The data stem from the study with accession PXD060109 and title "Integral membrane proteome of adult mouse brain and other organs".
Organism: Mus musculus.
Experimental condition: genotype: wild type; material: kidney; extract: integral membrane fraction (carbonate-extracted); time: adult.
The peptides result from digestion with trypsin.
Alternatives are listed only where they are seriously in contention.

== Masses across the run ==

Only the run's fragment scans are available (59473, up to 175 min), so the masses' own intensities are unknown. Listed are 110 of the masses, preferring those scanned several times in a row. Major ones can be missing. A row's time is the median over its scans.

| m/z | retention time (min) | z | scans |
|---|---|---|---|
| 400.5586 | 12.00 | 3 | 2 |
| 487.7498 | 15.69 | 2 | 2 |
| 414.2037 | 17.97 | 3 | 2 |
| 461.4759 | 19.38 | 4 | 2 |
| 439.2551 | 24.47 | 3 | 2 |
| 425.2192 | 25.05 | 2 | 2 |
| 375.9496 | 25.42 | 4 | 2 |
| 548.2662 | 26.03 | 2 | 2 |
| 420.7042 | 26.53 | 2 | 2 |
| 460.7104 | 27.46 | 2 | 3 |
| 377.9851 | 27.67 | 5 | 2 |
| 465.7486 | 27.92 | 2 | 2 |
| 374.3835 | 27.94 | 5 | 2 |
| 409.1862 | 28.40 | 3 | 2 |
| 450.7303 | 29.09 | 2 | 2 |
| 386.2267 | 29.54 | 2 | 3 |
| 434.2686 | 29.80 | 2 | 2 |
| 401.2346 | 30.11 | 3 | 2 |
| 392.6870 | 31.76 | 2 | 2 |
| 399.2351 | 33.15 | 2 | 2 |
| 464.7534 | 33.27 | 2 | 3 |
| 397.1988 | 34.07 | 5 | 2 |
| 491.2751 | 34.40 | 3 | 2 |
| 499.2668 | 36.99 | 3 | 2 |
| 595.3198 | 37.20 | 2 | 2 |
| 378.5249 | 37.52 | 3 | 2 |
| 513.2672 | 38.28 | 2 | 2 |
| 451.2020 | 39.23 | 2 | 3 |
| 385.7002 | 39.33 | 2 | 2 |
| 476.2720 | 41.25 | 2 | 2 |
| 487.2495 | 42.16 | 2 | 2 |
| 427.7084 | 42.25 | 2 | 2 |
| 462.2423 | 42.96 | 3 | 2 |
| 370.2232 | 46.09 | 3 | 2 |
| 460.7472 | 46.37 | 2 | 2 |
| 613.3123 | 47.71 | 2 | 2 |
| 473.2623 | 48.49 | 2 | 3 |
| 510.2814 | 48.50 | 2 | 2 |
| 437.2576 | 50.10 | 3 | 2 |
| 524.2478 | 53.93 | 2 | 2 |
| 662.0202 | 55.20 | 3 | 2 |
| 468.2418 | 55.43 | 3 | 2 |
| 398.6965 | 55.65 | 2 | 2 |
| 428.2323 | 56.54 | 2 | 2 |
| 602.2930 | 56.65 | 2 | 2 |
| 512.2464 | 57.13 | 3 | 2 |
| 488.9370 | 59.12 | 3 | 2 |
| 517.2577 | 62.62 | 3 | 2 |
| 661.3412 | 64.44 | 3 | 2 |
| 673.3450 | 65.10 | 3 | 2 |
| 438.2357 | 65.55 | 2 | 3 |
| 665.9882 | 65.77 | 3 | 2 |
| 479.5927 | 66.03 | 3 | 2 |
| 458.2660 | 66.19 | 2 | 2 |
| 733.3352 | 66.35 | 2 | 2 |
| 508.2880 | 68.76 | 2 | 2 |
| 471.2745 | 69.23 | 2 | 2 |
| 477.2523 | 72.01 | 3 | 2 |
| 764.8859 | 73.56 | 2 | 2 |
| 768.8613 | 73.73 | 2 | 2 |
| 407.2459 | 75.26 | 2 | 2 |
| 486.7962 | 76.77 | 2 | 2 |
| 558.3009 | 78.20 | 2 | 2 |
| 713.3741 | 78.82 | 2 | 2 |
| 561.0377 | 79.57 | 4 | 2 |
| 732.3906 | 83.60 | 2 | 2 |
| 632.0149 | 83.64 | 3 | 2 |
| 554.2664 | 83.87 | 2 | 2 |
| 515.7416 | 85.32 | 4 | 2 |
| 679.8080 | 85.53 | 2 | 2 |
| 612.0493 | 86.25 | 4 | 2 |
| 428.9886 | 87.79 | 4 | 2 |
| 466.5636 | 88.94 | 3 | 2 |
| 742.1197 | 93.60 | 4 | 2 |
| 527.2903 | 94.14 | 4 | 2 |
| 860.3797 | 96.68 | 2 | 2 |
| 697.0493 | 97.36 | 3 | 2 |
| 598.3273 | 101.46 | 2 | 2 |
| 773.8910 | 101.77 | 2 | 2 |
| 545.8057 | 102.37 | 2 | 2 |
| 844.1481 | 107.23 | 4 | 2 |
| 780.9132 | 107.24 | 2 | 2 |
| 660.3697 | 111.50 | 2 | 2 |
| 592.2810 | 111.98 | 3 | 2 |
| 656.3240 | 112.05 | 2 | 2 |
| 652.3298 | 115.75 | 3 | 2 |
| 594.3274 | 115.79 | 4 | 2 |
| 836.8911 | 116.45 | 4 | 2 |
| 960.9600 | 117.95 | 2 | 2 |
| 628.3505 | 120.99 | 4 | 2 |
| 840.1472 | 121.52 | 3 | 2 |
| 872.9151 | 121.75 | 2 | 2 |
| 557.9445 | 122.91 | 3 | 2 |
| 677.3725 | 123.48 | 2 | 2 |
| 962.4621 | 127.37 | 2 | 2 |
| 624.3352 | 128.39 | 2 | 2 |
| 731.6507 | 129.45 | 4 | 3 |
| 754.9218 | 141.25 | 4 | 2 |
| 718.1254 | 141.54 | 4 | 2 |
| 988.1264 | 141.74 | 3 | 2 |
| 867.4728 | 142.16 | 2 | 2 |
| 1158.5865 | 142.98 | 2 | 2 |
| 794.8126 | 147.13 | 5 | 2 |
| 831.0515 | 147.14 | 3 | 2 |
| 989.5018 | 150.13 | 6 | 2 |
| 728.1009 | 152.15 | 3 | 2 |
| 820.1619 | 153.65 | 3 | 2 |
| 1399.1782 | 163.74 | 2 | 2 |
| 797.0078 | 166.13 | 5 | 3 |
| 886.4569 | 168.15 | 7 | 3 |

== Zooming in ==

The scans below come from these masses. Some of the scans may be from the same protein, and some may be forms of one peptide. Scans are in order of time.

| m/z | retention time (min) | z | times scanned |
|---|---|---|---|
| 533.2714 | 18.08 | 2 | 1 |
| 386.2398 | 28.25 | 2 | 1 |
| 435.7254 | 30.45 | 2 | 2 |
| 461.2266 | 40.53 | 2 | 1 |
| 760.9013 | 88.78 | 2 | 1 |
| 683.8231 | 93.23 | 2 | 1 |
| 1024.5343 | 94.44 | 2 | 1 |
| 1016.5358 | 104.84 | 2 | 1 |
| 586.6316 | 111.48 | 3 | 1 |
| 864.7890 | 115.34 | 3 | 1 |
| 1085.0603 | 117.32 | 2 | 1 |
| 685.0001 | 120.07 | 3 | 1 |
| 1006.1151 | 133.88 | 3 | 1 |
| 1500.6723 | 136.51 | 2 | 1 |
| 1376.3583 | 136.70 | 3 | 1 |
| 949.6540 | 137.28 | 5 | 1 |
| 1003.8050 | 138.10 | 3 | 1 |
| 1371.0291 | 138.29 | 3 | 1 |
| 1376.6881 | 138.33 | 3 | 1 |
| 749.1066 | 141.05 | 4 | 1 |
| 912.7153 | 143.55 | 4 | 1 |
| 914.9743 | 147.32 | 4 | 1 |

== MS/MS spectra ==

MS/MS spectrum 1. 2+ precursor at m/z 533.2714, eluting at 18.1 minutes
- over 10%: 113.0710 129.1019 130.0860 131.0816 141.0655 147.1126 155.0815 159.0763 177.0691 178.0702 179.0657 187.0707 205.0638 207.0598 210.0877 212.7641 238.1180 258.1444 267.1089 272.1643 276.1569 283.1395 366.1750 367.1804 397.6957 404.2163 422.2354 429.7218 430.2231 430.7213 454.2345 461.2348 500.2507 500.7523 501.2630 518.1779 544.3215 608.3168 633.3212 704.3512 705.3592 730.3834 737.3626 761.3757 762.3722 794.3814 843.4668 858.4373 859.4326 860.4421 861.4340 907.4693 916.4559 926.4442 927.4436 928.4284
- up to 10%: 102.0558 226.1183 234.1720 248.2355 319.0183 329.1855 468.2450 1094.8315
Labelled peaks:
imm(E): 102.0558
y1-H2O: 129.1019
y1-NH3: 130.0860
a2: 131.0816
b2-H2O: 141.0655
y1: 147.1126
b2: 159.0763
b3: 272.1643
b4: 329.1855
y7^2: 397.6957
y8-CH4SO^2: 422.2354
y8^2: 454.2345
y5-CH4SO: 544.3215
y5: 608.3168
y7-CH4SO: 730.3834
y6: 737.3626
y7: 794.3814
y8-CH4SO: 843.4668
y8: 907.4693
Peptide call: SAIGEGM(ox)TRK
Certainty: 0.99
Alternatives: n/a
Likely also present: M(ox)GPGATAGGAEK, 2+, precursor 531.75. Ions: b2 205.0638, y2 276.1569, y4 404.2163, y5 461.2348, y7 633.3212, y9 761.3757, y10 858.4373

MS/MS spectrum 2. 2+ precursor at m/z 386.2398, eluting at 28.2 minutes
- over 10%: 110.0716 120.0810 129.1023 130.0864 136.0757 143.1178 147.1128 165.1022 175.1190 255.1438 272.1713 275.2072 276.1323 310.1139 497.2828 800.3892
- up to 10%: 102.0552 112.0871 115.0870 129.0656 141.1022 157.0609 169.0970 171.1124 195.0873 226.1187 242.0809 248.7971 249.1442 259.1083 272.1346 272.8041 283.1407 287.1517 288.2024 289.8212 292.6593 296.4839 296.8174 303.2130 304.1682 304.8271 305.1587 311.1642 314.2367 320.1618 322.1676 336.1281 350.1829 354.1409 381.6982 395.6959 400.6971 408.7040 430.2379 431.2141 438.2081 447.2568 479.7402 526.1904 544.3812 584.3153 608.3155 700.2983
Labelled peaks:
a1: 129.0656
y1-H2O: 129.1023
y1-NH3: 130.0864
y1: 147.1128
b1: 157.0609
y2: 275.2072
y5: 544.3812
Peptide call: (fo)-QAGLVKK
Certainty: 0.40
Alternatives: n/a

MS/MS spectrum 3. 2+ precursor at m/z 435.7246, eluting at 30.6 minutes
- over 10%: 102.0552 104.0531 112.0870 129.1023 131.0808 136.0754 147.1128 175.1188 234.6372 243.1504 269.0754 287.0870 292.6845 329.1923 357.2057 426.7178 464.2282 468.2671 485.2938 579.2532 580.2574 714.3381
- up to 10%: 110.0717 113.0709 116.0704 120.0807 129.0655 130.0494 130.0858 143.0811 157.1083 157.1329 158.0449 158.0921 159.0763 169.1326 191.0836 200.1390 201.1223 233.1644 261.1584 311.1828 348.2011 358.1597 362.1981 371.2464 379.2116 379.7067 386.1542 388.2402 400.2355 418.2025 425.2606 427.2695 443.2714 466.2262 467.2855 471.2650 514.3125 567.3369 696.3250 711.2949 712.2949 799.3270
Labelled peaks:
imm(E): 102.0552
imm(R-NH3): 112.0870
a1: 130.0494
y1-H2O: 157.1083
b1: 158.0449
y1-NH3: 158.0921
y1: 175.1188
y4-NH3^2: 234.6372
y4^2: 243.1504
b2-H2O: 269.0754
b2: 287.0870
y5^2: 292.6845
int. PGR: 311.1828
y6-H2O^2: 348.2011
y6^2: 357.2057
a3: 358.1597
b3: 386.1542
y3: 388.2402
precursor-H2O^2: 426.7178
y4-H2O: 467.2855
y4-NH3: 468.2671
y4: 485.2938
y5-NH3: 567.3369
b6: 696.3250
Peptide call: (fo)-EEVPGRR
Certainty: 0.90
Alternatives: n/a

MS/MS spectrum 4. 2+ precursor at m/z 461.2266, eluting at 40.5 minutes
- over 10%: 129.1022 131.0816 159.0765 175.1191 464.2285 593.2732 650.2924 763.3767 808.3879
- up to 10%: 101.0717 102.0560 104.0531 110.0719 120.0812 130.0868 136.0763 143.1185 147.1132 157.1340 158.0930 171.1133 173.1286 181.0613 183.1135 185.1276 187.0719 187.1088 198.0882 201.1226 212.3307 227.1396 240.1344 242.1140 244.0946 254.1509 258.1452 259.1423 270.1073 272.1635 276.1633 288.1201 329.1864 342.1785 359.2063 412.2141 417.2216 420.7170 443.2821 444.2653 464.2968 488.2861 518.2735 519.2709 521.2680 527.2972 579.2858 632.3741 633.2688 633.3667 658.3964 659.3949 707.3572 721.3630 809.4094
Relative to scan 1, the neutral mass is about 144.09 Da lighter. Recurring here: that scan's b2 and b3. Shifted by that mass: that scan's y5 to 464.2285 (y4 here), y6 to 593.2732 (y5 here), y7 to 650.2924 (y6 here), y8 to 763.3767 (y7 here).
Labelled peaks:
imm(E): 102.0560
imm(M): 104.0531
a2: 131.0816
int. IG-CO: 143.1185
int. AI-CO: 157.1340
y1-NH3: 158.0930
b2: 159.0765
int. IG: 171.1133
y1: 175.1191
int. AI: 185.1276
int. GE: 187.0719
int. GEG: 244.0946
b3-H2O: 254.1509
y2-NH3: 259.1423
b3: 272.1635
y2: 276.1633
y4: 464.2285
y5: 593.2732
y6-NH3: 633.2688
y6: 650.2924
y7: 763.3767
Peptide call: SAIGEGMTR
Certainty: 0.99
Alternatives: n/a

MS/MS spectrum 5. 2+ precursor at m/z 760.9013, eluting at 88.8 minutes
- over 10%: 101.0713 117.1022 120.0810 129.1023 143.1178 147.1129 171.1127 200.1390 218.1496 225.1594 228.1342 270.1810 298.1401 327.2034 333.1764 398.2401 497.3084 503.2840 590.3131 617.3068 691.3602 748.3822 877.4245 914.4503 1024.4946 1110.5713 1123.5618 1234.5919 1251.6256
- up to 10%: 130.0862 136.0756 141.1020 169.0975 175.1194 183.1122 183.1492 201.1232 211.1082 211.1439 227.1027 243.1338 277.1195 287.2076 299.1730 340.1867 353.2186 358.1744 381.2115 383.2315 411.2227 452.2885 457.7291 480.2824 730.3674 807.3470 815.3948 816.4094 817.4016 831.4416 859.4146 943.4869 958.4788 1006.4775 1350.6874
Labelled peaks:
imm(Q): 101.0713
imm(F): 120.0810
y1-H2O: 129.1023
y1-NH3: 130.0862
a2: 143.1178
y1: 147.1129
b2: 171.1127
y2-H2O: 200.1390
y2-NH3: 201.1232
y2: 218.1496
int. VQ: 228.1342
b3: 270.1810
int. FE: 277.1195
int. VVQ: 327.2034
y3: 333.1764
b4-NH3: 381.2115
b4: 398.2401
b5-NH3: 480.2824
b5: 497.3084
y5: 503.2840
y6: 590.3131
y12-H2O^2: 617.3068
y7: 691.3602
y8-H2O: 730.3674
y8: 748.3822
y9-H2O: 859.4146
y9: 877.4245
y10-H2O: 1006.4775
y10: 1024.4946
y11: 1123.5618
y12-NH3: 1234.5919
y12: 1251.6256
y13: 1350.6874
Peptide call: AVVQVFEGTSGIDAK
Certainty: 0.99
Alternatives: n/a

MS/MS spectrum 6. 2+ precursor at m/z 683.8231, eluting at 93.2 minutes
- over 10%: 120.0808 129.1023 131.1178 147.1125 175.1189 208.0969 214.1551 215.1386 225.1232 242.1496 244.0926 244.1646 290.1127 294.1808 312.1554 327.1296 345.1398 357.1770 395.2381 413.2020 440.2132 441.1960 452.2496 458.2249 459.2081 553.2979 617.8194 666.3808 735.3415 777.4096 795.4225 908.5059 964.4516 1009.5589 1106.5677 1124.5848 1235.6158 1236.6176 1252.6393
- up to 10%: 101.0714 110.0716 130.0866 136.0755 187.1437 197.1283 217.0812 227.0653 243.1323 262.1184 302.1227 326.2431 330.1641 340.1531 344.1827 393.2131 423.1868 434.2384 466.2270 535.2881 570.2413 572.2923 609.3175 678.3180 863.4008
Labelled peaks:
imm(Q): 101.0714
imm(F): 120.0808
imm(Y): 136.0755
y1: 175.1189
a2: 262.1184
b2: 290.1127
y5: 678.3180
y6: 735.3415
y7: 863.4008
y8: 964.4516
Peptide call: (fo)-NFITQGPYENR
Certainty: 0.35
Alternatives: n/a

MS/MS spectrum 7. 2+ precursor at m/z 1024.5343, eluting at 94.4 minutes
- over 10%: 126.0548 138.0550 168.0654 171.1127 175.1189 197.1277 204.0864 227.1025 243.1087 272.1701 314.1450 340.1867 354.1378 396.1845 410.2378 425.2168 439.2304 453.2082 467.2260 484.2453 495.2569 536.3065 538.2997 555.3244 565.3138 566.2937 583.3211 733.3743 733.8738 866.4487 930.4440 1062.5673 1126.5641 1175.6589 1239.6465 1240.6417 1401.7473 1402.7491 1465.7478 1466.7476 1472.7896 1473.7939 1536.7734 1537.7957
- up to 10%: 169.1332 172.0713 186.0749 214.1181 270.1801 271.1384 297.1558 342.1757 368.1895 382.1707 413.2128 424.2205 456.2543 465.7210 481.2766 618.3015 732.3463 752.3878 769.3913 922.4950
Labelled peaks:
b2: 171.1127
y1: 175.1189
int. NGA: 243.1087
b3: 270.1801
int. VNG: 271.1384
int. GAAP: 297.1558
int. NGAA: 314.1450
int. PEL: 340.1867
int. VNGA: 342.1757
b5-NH3: 424.2205
b6-NH3: 495.2569
int. PELPV: 536.3065
a7: 555.3244
b7-H2O: 565.3138
b7-NH3: 566.2937
b7: 583.3211
y6: 618.3015
y8: 732.3463
y15^2: 733.3743
y15^2 isotope: 733.8738
y9-CH4SO: 769.3913
y10-CH4SO: 866.4487
b10: 922.4950
y10: 930.4440
y12-CH4SO: 1062.5673
y12: 1126.5641
y13: 1239.6465
y13 isotope: 1240.6417
y15-CH4SO: 1401.7473
y15-CH4SO isotope: 1402.7491
y15: 1465.7478
y15 isotope: 1466.7476
y16-CH4SO: 1472.7896
y16-CH4SO isotope: 1473.7939
y16: 1536.7734
Peptide call: GIVNGAAPELPVPTGGPM(ox)AGAR
Certainty: 0.90
Alternatives: n/a

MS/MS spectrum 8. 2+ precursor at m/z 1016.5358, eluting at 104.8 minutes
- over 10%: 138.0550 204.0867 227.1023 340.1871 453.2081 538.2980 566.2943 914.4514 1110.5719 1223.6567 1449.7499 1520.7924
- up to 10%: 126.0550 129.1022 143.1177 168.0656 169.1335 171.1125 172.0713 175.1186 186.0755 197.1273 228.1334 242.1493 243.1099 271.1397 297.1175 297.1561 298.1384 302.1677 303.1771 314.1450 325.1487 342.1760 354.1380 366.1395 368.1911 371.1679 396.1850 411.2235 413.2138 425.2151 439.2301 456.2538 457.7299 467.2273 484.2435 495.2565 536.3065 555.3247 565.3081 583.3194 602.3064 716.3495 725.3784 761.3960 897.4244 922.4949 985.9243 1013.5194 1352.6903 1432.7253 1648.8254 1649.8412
Compared with scan 7, the neutral mass is about 16.00 Da lighter. The peaks in common include scan 7's b2, b7, b10 and y1. Moved by the same mass: scan 7's y6 to 602.3064, y8 to 716.3495, y10 to 914.4514, y12 to 1110.5719, y13 to 1223.6567.
Labelled peaks:
a2: 143.1177
int. PV-CO: 169.1335
b2: 171.1125
int. NG: 172.0713
y1: 175.1186
int. PV: 197.1273
int. PE: 227.1023
int. NGA: 243.1099
int. VNG: 271.1397
int. GAAP: 297.1561
int. APE: 298.1384
y3: 303.1771
int. NGAA: 314.1450
int. PEL: 340.1871
int. VNGA: 342.1760
int. APEL: 411.2235
b6-NH3: 495.2565
int. PELPV: 536.3065
a7: 555.3247
b7-H2O: 565.3081
b7-NH3: 566.2943
b7: 583.3194
y6: 602.3064
y8: 716.3495
y15^2: 725.3784
y10-NH3: 897.4244
y10: 914.4514
b10: 922.4949
y11: 1013.5194
y12: 1110.5719
y13: 1223.6567
y14: 1352.6903
y15-NH3: 1432.7253
y15: 1449.7499
y16: 1520.7924
Peptide call: GIVNGAAPELPVPTGGPMAGAR
Certainty: 0.99
Alternatives: n/a

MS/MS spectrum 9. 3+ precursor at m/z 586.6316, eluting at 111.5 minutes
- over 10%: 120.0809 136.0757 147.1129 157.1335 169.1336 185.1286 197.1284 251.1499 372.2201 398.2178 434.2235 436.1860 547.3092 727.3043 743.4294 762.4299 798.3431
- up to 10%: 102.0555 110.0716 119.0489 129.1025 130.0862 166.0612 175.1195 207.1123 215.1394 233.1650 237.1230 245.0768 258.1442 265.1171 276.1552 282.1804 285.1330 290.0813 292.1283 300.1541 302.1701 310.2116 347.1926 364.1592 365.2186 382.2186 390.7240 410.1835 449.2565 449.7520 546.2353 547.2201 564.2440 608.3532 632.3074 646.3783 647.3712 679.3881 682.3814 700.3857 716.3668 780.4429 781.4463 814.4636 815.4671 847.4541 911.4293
Labelled peaks:
imm(E): 102.0555
imm(F): 120.0809
y1-H2O: 129.1025
y1-NH3: 130.0862
imm(Y): 136.0757
y1: 147.1129
a2: 157.1335
b2: 185.1286
int. LT-H2O: 197.1284
int. LT: 215.1394
y2-H2O: 258.1442
y2: 276.1552
int. C(cam)E: 290.0813
int. YQ: 292.1283
y5^2: 364.1592
y3: 436.1860
y4-H2O: 546.2353
y4-NH3: 547.2201
y4: 564.2440
b7-H2O: 682.3814
b7: 700.3857
y5: 727.3043
y6: 798.3431
b8: 847.4541
y7: 911.4293
Peptide call: LALTTAEFLAYQC(cam)EK
Certainty: 0.99
Alternatives: n/a
Likely also present: IHFPLATYAPVISAEK, 3+, precursor 586.33. Ions: b2 251.1499, y3 347.1926, b3 398.2178, y4 434.2235, y5 547.3092, b5 608.3532, y6 646.3783, b6 679.3881, y7 743.4294, b7 780.4429, y8 814.4636

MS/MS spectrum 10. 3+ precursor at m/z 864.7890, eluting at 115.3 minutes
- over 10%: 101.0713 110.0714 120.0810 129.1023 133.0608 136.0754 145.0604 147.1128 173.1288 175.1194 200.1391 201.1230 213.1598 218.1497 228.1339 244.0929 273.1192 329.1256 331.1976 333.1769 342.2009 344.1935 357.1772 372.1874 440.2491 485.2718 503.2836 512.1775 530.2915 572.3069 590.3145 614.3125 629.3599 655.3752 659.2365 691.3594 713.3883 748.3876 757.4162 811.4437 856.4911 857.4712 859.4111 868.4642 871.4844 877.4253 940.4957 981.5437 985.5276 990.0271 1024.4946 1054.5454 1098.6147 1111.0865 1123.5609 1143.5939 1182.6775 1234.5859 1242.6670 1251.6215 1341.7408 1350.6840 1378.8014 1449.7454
Against scan 5, the neutral mass is about 1071.56 Da heavier. Shared peaks include scan 5's y6, y7, y8, y9, y10, y11, y12 and y13. Moved by the same mass: that scan's b2 to 1242.6670 (b13 here), b3 to 1341.7408 (b14 here).
Labelled peaks:
imm(Q): 101.0713
imm(F): 120.0810
y1-H2O: 129.1023
b2: 145.0604
y1: 147.1128
y2-H2O: 200.1391
y2-NH3: 201.1230
int. VL: 213.1598
y2: 218.1497
int. QV: 228.1339
b3: 273.1192
y3: 333.1769
int. VLE: 342.2009
a4: 344.1935
int. GIDA: 357.1772
b4: 372.1874
b5: 485.2718
y5: 503.2836
b12^2: 572.3069
y6: 590.3145
b6: 614.3125
y7: 691.3594
b7: 713.3883
y8: 748.3876
y9-H2O: 859.4111
y17^2: 868.4642
y9: 877.4253
y19^2: 940.4957
y20^2: 990.0271
y10: 1024.4946
y21^2: 1054.5454
y22^2: 1111.0865
y11: 1123.5609
b12: 1143.5939
y12-NH3: 1234.5859
b13: 1242.6670
y12: 1251.6215
b14: 1341.7408
y13: 1350.6840
y14: 1449.7454
Peptide call: SGQVLEVSGSKAVVQVFEGTSGIDAK
Certainty: 0.99
Alternatives: n/a

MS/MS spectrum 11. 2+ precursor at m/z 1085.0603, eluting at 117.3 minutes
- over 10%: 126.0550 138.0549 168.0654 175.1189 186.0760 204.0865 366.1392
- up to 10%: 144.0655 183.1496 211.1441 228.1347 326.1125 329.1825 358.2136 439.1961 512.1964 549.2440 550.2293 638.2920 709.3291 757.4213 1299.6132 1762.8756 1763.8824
Labelled peaks:
y1: 175.1189
a2: 183.1496
b2: 211.1441
y2: 326.1125
y3: 439.1961
y4-H2O: 549.2440
y4-NH3: 550.2293
y5: 638.2920
y6: 709.3291
b8: 757.4213
y11: 1299.6132
Peptide call: IPIFSAAGLPHNEIAAQIC(triox)R
Certainty: 0.40
Alternatives: n/a

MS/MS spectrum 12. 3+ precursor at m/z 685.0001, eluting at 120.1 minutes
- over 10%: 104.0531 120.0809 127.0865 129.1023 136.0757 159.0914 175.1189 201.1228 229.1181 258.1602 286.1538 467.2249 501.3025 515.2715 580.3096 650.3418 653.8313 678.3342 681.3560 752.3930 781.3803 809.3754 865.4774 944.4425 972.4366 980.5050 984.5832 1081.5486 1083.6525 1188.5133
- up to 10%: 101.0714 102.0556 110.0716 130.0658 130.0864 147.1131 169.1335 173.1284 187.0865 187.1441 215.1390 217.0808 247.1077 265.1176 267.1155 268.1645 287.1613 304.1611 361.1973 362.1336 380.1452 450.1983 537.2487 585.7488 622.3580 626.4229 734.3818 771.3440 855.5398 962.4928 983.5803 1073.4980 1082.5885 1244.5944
Labelled peaks:
imm(E): 102.0556
imm(M): 104.0531
imm(F): 120.0809
imm(Y): 136.0757
y1: 175.1189
int. TI-CO: 187.1441
int. DL-CO: 201.1228
int. TI: 215.1390
int. TD: 217.0808
int. DL: 229.1181
int. YT-H2O: 247.1077
int. YT: 265.1176
y2-H2O: 286.1538
y2: 304.1611
b3: 361.1973
int. YTD-H2O: 362.1336
int. YTD: 380.1452
y3-NH3: 450.1983
y3: 467.2249
b5: 515.2715
b9^2: 537.2487
y4: 580.3096
b10-H2O^2: 585.7488
a6: 650.3418
b6: 678.3342
y5: 681.3560
y6-H2O: 734.3818
y6: 752.3930
a7: 781.3803
b7: 809.3754
y7: 865.4774
a8: 944.4425
y8-H2O: 962.4928
b8: 972.4366
y8: 980.5050
y9: 1081.5486
b10: 1188.5133
Peptide call: RGFPGYMYTDLATIYER
Certainty: 0.99
Alternatives: n/a

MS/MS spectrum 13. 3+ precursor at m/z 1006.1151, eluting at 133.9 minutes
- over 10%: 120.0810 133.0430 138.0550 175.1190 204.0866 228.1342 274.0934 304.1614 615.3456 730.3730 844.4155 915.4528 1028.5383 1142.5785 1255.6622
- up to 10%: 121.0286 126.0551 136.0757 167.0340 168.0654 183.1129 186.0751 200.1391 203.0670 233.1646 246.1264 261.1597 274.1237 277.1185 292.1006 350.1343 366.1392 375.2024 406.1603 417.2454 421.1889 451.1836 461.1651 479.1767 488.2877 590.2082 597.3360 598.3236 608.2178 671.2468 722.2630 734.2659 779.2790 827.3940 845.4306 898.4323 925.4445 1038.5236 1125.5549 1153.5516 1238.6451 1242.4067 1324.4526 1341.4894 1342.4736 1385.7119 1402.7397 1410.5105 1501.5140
Labelled peaks:
imm(F): 120.0810
imm(C(cam)): 133.0430
y1: 175.1190
int. LN-CO: 200.1391
b2: 203.0670
int. LN: 228.1342
int. LF-CO: 233.1646
int. C(cam)L-CO: 246.1264
int. LF: 261.1597
int. C(cam)L: 274.1237
int. FE: 277.1185
y2: 304.1614
b3: 350.1343
int. FLN: 375.2024
int. FEE: 406.1603
y3: 417.2454
int. C(cam)LF: 421.1889
a4: 451.1836
b4-H2O: 461.1651
b4: 479.1767
int. LFLN: 488.2877
b5-H2O: 590.2082
y5-H2O: 597.3360
y5-NH3: 598.3236
b5: 608.2178
y5: 615.3456
b6: 722.2630
y6: 730.3730
b7: 779.2790
y7-NH3: 827.3940
y7: 844.4155
y8-NH3: 898.4323
y8: 915.4528
y9: 1028.5383
y10-NH3: 1125.5549
y10: 1142.5785
y11-NH3: 1238.6451
y11: 1255.6622
b12-NH3: 1324.4526
b12: 1341.4894
y12-NH3: 1385.7119
y12: 1402.7397
b13: 1501.5140
Peptide call: SDFEENGSM(ox)DNVC(cam)LFLNLANDPTIER
Certainty: 0.99
Alternatives: n/a

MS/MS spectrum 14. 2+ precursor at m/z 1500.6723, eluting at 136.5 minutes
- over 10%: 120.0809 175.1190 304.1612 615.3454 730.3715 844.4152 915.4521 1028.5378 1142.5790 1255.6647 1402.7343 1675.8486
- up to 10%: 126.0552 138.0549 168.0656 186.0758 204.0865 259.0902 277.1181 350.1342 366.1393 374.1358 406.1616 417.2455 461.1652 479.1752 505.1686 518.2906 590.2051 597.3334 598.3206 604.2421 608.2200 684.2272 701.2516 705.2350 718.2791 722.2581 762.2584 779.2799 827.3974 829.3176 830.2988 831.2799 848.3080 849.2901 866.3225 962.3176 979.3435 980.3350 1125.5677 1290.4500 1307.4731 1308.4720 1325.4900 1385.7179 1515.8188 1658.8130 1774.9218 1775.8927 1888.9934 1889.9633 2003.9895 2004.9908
Against scan 13, this peptide measures about 15.99 Da lighter. Recurring here: scan 13's y5, y6, y7, y8, y9, y10, y11 and y12. Moved by the same mass: that scan's b12 to 1325.4900.
Labelled peaks:
imm(F): 120.0809
y1: 175.1190
int. EE: 259.0902
int. FE: 277.1181
y2: 304.1612
b3: 350.1342
int. FEE: 406.1616
y3: 417.2455
b4-H2O: 461.1652
b4: 479.1752
y4: 518.2906
b5-H2O: 590.2051
y5-H2O: 597.3334
y5-NH3: 598.3206
b5: 608.2200
y5: 615.3454
b6-NH3: 705.2350
b6: 722.2581
y6: 730.3715
b7-NH3: 762.2584
b7: 779.2799
y7-NH3: 827.3974
y7: 844.4152
b8-H2O: 848.3080
b8-NH3: 849.2901
b8: 866.3225
y8: 915.4521
b9-H2O: 979.3435
b9-NH3: 980.3350
y9: 1028.5378
y10: 1142.5790
y11: 1255.6647
b12-H2O: 1307.4731
b12-NH3: 1308.4720
b12: 1325.4900
y12-NH3: 1385.7179
y12: 1402.7343
y13: 1515.8188
y14-NH3: 1658.8130
y14: 1675.8486
y15: 1774.9218
y17: 2003.9895
y17 isotope: 2004.9908
Peptide call: SDFEENGSMDNVC(cam)LFLNLANDPTIER
Certainty: 0.99
Alternatives: n/a

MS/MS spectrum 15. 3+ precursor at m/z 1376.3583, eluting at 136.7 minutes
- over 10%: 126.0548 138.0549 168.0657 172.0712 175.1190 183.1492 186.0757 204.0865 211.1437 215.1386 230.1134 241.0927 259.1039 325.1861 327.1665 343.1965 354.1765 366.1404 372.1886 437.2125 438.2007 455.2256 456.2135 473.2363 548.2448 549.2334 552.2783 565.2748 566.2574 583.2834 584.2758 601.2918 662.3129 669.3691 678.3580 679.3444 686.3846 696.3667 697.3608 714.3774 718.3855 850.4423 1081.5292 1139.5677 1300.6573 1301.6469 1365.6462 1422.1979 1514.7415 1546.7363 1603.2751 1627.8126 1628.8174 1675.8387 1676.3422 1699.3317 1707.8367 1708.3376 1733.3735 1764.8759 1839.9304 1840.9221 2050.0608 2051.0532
Labelled peaks:
b2: 172.0712
y1: 175.1190
int. IP-CO: 183.1492
int. IP: 211.1437
int. IT: 215.1386
int. TQ: 230.1134
b3-H2O: 241.0927
b3: 259.1039
int. ITQ-H2O: 325.1861
int. ITQ: 343.1965
b4-H2O: 354.1765
b4: 372.1886
b5-H2O: 455.2256
b5-NH3: 456.2135
b5: 473.2363
y4: 552.2783
b6-H2O: 583.2834
b6: 601.2918
int. PILTM(ox)P: 669.3691
a7: 686.3846
b7-H2O: 696.3667
b7: 714.3774
y7: 850.4423
y13: 1514.7415
b17: 1839.9304
b17 isotope: 1840.9221
y18: 2050.0608
Peptide call: NGSITQIPILTM(ox)PNDDITHPIPDLTGYITEGQIYVDR
Certainty: 0.90
Alternatives: n/a

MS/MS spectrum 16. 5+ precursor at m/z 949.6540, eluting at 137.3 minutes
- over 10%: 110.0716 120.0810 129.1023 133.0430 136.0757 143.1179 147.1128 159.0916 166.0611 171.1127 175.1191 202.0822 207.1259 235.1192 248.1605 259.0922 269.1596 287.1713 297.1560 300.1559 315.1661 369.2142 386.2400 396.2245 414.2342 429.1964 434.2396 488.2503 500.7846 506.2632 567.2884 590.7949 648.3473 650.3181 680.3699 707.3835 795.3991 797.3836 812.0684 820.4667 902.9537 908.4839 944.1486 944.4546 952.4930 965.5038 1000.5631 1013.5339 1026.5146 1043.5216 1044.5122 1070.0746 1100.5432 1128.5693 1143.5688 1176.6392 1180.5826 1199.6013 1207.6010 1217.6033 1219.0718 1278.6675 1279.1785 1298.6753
Labelled peaks: none
Peptide call: none found
Seems to contain ions of: GGSLVPHPFGISLFEEHVFFTDWTK, 3+, precursor 949.81. Ions: y1 147.1128, b3 202.0822, y2 248.1605, b4 315.1661, b5 414.2342, y3 434.2396, b7 648.3473, y5 650.3181, y6 797.3836, y7 944.4546, y8 1043.5216, y9 1180.5826

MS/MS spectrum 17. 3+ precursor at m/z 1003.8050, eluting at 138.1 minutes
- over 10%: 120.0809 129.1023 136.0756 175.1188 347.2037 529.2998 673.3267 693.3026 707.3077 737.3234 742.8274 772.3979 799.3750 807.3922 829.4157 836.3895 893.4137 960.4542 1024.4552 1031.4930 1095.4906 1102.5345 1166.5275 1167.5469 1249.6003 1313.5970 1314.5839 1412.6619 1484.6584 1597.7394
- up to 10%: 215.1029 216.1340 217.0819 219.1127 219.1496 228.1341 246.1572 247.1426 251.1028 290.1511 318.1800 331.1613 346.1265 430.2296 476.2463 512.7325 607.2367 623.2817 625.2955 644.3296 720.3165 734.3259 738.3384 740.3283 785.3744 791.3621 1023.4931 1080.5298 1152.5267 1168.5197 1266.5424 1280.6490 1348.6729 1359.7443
Labelled peaks:
imm(F): 120.0809
imm(Y): 136.0756
y1: 175.1188
int. DV: 215.1029
b2: 216.1340
int. SE: 217.0819
int. FA: 219.1127
int. VF-CO: 219.1496
y2: 246.1572
int. VF: 247.1426
int. YS: 251.1028
int. FAA: 290.1511
int. VFA: 318.1800
b3: 331.1613
int. SEE: 346.1265
y3: 347.2037
b4: 430.2296
y4: 476.2463
y9^2: 512.7325
b5: 529.2998
y5: 623.2817
b6: 644.3296
y6-CH4SO: 673.3267
b12^2: 707.3077
y6: 737.3234
b13^2: 742.8274
y7-CH4SO: 772.3979
b14^2: 799.3750
b7: 807.3922
y8-CH4SO: 829.4157
y7: 836.3895
y8: 893.4137
y9-CH4SO: 960.4542
y9: 1024.4552
y10-CH4SO: 1031.4930
y10: 1095.4906
y11-CH4SO: 1102.5345
y11: 1166.5275
y12-CH4SO: 1249.6003
b11: 1266.5424
y12: 1313.5970
y13-CH4SO: 1348.6729
y13: 1412.6619
b13: 1484.6584
b14: 1597.7394
Peptide call: SKDVVDYSEENFAIVFAAMGVNM(ox)ETAR
Certainty: 0.99
Alternatives: n/a

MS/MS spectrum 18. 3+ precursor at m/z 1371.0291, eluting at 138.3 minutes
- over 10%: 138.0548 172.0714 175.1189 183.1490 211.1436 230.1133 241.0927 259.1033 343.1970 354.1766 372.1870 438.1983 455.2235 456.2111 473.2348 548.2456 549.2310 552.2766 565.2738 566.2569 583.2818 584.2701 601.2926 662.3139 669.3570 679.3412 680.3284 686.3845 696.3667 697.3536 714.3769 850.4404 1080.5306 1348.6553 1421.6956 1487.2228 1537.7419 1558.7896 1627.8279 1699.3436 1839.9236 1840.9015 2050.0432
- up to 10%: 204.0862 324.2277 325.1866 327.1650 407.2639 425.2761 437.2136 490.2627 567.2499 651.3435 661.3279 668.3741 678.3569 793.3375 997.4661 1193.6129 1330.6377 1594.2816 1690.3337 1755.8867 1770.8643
Relative to scan 15, the neutral mass is about 15.99 Da lighter. Recurring here: that scan's b4, b5, b6, b7, y1, y4, y7 and y18.
Labelled peaks:
b2: 172.0714
y1: 175.1189
int. IP-CO: 183.1490
int. IP: 211.1436
int. TQ: 230.1133
b3-H2O: 241.0927
b3: 259.1033
int. IPI: 324.2277
int. ITQ-H2O: 325.1866
int. ITQ: 343.1970
b4-H2O: 354.1766
b4: 372.1870
int. PILT: 425.2761
b5-H2O: 455.2235
b5-NH3: 456.2111
b5: 473.2348
y4: 552.2766
b6-H2O: 583.2818
b6-NH3: 584.2701
b6: 601.2926
a7: 686.3845
b7-H2O: 696.3667
b7-NH3: 697.3536
b7: 714.3769
y7: 850.4404
y9: 1080.5306
y10: 1193.6129
y25^2: 1421.6956
y26^2: 1487.2228
y27^2: 1537.7419
y28^2: 1594.2816
y14: 1627.8279
y30-H2O^2: 1690.3337
y30^2: 1699.3436
y31^2: 1755.8867
y16: 1839.9236
y18: 2050.0432
Peptide call: NGSITQIPILTMPNDDITHPIPDLTGYITEGQIYVDR
Certainty: 0.98
Alternatives: n/a

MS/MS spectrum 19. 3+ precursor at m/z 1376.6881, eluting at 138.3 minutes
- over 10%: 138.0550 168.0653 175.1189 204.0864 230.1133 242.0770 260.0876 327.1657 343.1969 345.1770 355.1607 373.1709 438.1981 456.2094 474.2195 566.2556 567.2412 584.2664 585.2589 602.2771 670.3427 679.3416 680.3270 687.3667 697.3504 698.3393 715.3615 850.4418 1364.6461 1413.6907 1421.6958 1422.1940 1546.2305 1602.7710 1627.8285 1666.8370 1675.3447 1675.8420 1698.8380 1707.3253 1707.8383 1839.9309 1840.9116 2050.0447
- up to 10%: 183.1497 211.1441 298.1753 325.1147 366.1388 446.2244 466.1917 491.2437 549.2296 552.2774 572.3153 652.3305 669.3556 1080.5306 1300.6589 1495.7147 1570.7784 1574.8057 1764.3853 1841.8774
Compared with scan 15, the neutral mass is about 0.99 Da heavier. The peaks in common include scan 15's y1, y4, y7 and y18. Moved by the same mass: that scan's b3 to 260.0876, b4 to 373.1709, b5 to 474.2195, b6 to 602.2771, b7 to 715.3615.
Labelled peaks:
y1: 175.1189
int. IP-CO: 183.1497
int. IP: 211.1441
int. TQ: 230.1133
b3-H2O: 242.0770
b3: 260.0876
int. ITQ: 343.1969
a4: 345.1770
b4-H2O: 355.1607
b4: 373.1709
a5: 446.2244
b5-H2O: 456.2094
b5: 474.2195
y4: 552.2774
b6-H2O: 584.2664
b6: 602.2771
a7: 687.3667
b7-H2O: 697.3504
b7-NH3: 698.3393
b7: 715.3615
y7: 850.4418
y9: 1080.5306
y24-NH3^2: 1364.6461
y12: 1413.6907
y25^2: 1421.6958
y25^2 isotope: 1422.1940
y14: 1627.8285
y30-NH3^2: 1698.8380
b17: 1840.9116
y18: 2050.0447
Peptide call: N(deam)GSITQIPILTM(ox)PNDDITHPIPDLTGYITEGQIYVDR
Certainty: 0.80
Alternatives: N(deam)GSITQIP(ox)ILTMPNDDITHPIPDLTGYITEGQIYVDR (0.10)

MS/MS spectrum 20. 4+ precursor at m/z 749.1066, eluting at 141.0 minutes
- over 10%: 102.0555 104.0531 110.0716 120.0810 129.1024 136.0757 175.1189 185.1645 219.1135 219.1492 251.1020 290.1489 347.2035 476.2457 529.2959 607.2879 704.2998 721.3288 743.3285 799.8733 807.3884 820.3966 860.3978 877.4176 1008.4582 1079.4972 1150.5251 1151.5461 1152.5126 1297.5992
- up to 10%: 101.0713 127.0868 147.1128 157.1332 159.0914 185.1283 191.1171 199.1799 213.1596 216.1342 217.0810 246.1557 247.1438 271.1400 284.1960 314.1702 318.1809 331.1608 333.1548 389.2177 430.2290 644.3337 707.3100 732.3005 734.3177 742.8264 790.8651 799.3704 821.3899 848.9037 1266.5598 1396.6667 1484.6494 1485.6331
Compared with scan 17, this peptide measures about 16.00 Da lighter. Shared peaks include scan 17's b12^2, b13, b13^2, b14^2, y1, y2, y3 and y4. Shifted by that mass: that scan's y5 to 607.2879, y6 to 721.3288, y7 to 820.3966, y8 to 877.4176, y9 to 1008.4582.
Labelled peaks:
imm(E): 102.0555
imm(M): 104.0531
imm(F): 120.0810
imm(Y): 136.0757
int. AI-CO: 157.1332
y1: 175.1189
int. AI: 185.1283
int. IV-CO: 185.1645
int. FA-CO: 191.1171
int. IV: 213.1596
b2: 216.1342
int. SE: 217.0810
int. FA: 219.1135
int. VF-CO: 219.1492
y2: 246.1557
int. VF: 247.1438
int. YS: 251.1020
int. GVN: 271.1400
int. AIV: 284.1960
int. FAA: 290.1489
int. DVV: 314.1702
int. VFA: 318.1809
b3: 331.1608
int. NFA: 333.1548
y3: 347.2035
int. VFAA: 389.2177
b4: 430.2290
y4: 476.2457
b5: 529.2959
y5: 607.2879
y6-NH3: 704.2998
b12^2: 707.3100
y6: 721.3288
b13-NH3^2: 734.3177
b13^2: 742.8264
b14-NH3^2: 790.8651
b14^2: 799.3704
b14^2 isotope: 799.8733
b7: 807.3884
y7: 820.3966
b15^2: 848.9037
y8-NH3: 860.3978
y8: 877.4176
y9: 1008.4582
y10: 1079.4972
y11: 1150.5251
b10: 1152.5126
y12: 1297.5992
y13: 1396.6667
b13: 1484.6494
Peptide call: SKDVVDYSEENFAIVFAAMGVNMETAR
Certainty: 0.99
Alternatives: n/a

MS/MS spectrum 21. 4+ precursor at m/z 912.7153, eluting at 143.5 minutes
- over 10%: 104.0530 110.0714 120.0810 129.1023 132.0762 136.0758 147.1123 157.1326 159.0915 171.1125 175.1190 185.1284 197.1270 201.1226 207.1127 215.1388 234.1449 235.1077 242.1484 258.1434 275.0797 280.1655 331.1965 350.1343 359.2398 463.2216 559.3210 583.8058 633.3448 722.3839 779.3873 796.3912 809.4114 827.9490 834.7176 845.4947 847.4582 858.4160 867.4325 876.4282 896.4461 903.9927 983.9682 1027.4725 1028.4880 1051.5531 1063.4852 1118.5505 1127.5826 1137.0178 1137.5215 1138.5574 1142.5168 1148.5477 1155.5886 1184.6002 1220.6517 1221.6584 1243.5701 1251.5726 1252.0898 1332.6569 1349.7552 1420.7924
Labelled peaks:
imm(M): 104.0530
imm(H): 110.0714
imm(F): 120.0810
imm(Y): 136.0758
a2: 157.1326
y1: 175.1190
b2: 185.1284
y5^2: 280.1655
y3: 359.2398
y5: 559.3210
y6: 722.3839
y7: 809.4114
b8: 847.4582
y8: 896.4461
y10: 1142.5168
y11: 1243.5701
Peptide call: LALTTAEFLAYQC(triox)EKHVLVILTDMSSYAEALR
Certainty: 0.30
Alternatives: n/a

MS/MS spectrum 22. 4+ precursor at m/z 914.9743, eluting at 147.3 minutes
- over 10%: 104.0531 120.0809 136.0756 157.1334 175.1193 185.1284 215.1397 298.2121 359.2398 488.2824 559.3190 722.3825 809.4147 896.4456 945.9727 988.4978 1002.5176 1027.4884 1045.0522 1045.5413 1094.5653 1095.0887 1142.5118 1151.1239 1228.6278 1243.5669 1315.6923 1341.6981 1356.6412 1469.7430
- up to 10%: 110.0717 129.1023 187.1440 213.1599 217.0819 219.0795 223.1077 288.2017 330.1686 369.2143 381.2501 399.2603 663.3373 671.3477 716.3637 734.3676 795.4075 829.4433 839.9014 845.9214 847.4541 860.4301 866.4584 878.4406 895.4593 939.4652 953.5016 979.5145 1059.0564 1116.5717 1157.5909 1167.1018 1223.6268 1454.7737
Labelled peaks:
imm(M): 104.0531
imm(H): 110.0717
imm(F): 120.0809
imm(Y): 136.0756
a2: 157.1334
y1: 175.1193
b2: 185.1284
int. LT-CO: 187.1440
int. VL: 213.1599
int. LT: 215.1397
int. TD: 217.0819
int. MS: 219.0795
y2: 288.2017
b3: 298.2121
int. LTD: 330.1686
y3: 359.2398
b4-H2O: 381.2501
b4: 399.2603
y4: 488.2824
y5: 559.3190
y6: 722.3825
y7: 809.4147
b8-H2O: 829.4433
b8: 847.4541
y8-H2O: 878.4406
y8: 896.4456
b17^2: 988.4978
y9: 1027.4884
b18^2: 1045.0522
b19^2: 1094.5653
y10: 1142.5118
b20^2: 1151.1239
y11: 1243.5669
b23^2: 1315.6923
y12: 1356.6412
y13: 1469.7430
Peptide call: LALTTAEFLAYQC(cam)EKHVLVILTDMSSYAEALR
Certainty: 0.99
Alternatives: n/a

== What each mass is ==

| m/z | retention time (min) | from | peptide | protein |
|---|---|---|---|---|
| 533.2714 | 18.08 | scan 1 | SAIGEGM(ox)TRK | Atp6v1b2 (or a close relative) |
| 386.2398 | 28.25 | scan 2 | (fo)-QAGLVKK (only a guess) | Atp6v1b2 (or a close relative), if the peptide is right |
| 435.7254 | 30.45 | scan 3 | (fo)-EEVPGRR | Atp6v1b2 (or a close relative) |
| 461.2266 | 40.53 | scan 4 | SAIGEGMTR | Atp6v1b2 (or a close relative) |
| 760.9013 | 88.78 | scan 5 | AVVQVFEGTSGIDAK | Atp6v1b2 |
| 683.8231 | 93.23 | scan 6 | (fo)-NFITQGPYENR (only a guess) | Atp6v1b2 (or a close relative), if the peptide is right |
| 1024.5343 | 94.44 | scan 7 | GIVNGAAPELPVPTGGPM(ox)AGAR | Atp6v1b2 |
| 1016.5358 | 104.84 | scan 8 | GIVNGAAPELPVPTGGPMAGAR | Atp6v1b2 |
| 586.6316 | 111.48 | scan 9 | LALTTAEFLAYQC(cam)EK | Atp6v1b2 (or a close relative) |
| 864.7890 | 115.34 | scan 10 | SGQVLEVSGSKAVVQVFEGTSGIDAK | Atp6v1b2 |
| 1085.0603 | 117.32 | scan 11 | IPIFSAAGLPHNEIAAQIC(triox)R (only a guess) | Atp6v1b2 (or a close relative), if the peptide is right |
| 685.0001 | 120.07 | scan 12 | RGFPGYMYTDLATIYER | Atp6v1b2 (or a close relative) |
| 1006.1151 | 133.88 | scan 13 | SDFEENGSM(ox)DNVC(cam)LFLNLANDPTIER | Atp6v1b2 |
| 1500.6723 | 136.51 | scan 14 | SDFEENGSMDNVC(cam)LFLNLANDPTIER | Atp6v1b2 |
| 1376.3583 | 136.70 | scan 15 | NGSITQIPILTM(ox)PNDDITHPIPDLTGYITEGQIYVDR | Atp6v1b2 |
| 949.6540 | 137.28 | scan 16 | not assigned | - |
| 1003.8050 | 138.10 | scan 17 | SKDVVDYSEENFAIVFAAMGVNM(ox)ETAR | Atp6v1b2 |
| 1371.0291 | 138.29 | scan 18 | NGSITQIPILTMPNDDITHPIPDLTGYITEGQIYVDR | Atp6v1b2 |
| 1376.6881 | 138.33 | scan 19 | N(deam)GSITQIPILTM(ox)PNDDITHPIPDLTGYITEGQIYVDR (site uncertain) | Atp6v1b2 |
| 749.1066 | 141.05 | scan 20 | SKDVVDYSEENFAIVFAAMGVNMETAR | Atp6v1b2 |
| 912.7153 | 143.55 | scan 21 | LALTTAEFLAYQC(triox)EKHVLVILTDMSSYAEALR (only a guess) | Atp6v1b2 (or a close relative), if the peptide is right |
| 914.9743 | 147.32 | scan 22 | LALTTAEFLAYQC(cam)EKHVLVILTDMSSYAEALR | Atp6v1b2 (or a close relative) |

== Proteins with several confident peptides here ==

- Scans 1, 3, 4, 5, 7, 8, 9, 10, 12, 13, 14, 15, 17, 18, 19, 20 and 22: 12 peptides of V-type proton ATPase subunit B, brain isoform (Atp6v1b2, P62814). These scans cover residues 8-29, 83-108, 216-242, 246-271, 277-308, 315-337, 345-381 and 404-413 of its 511 residues. 6 of the peptides could also come from a close relative. Scans 2, 6, 11 and 21 may belong here too.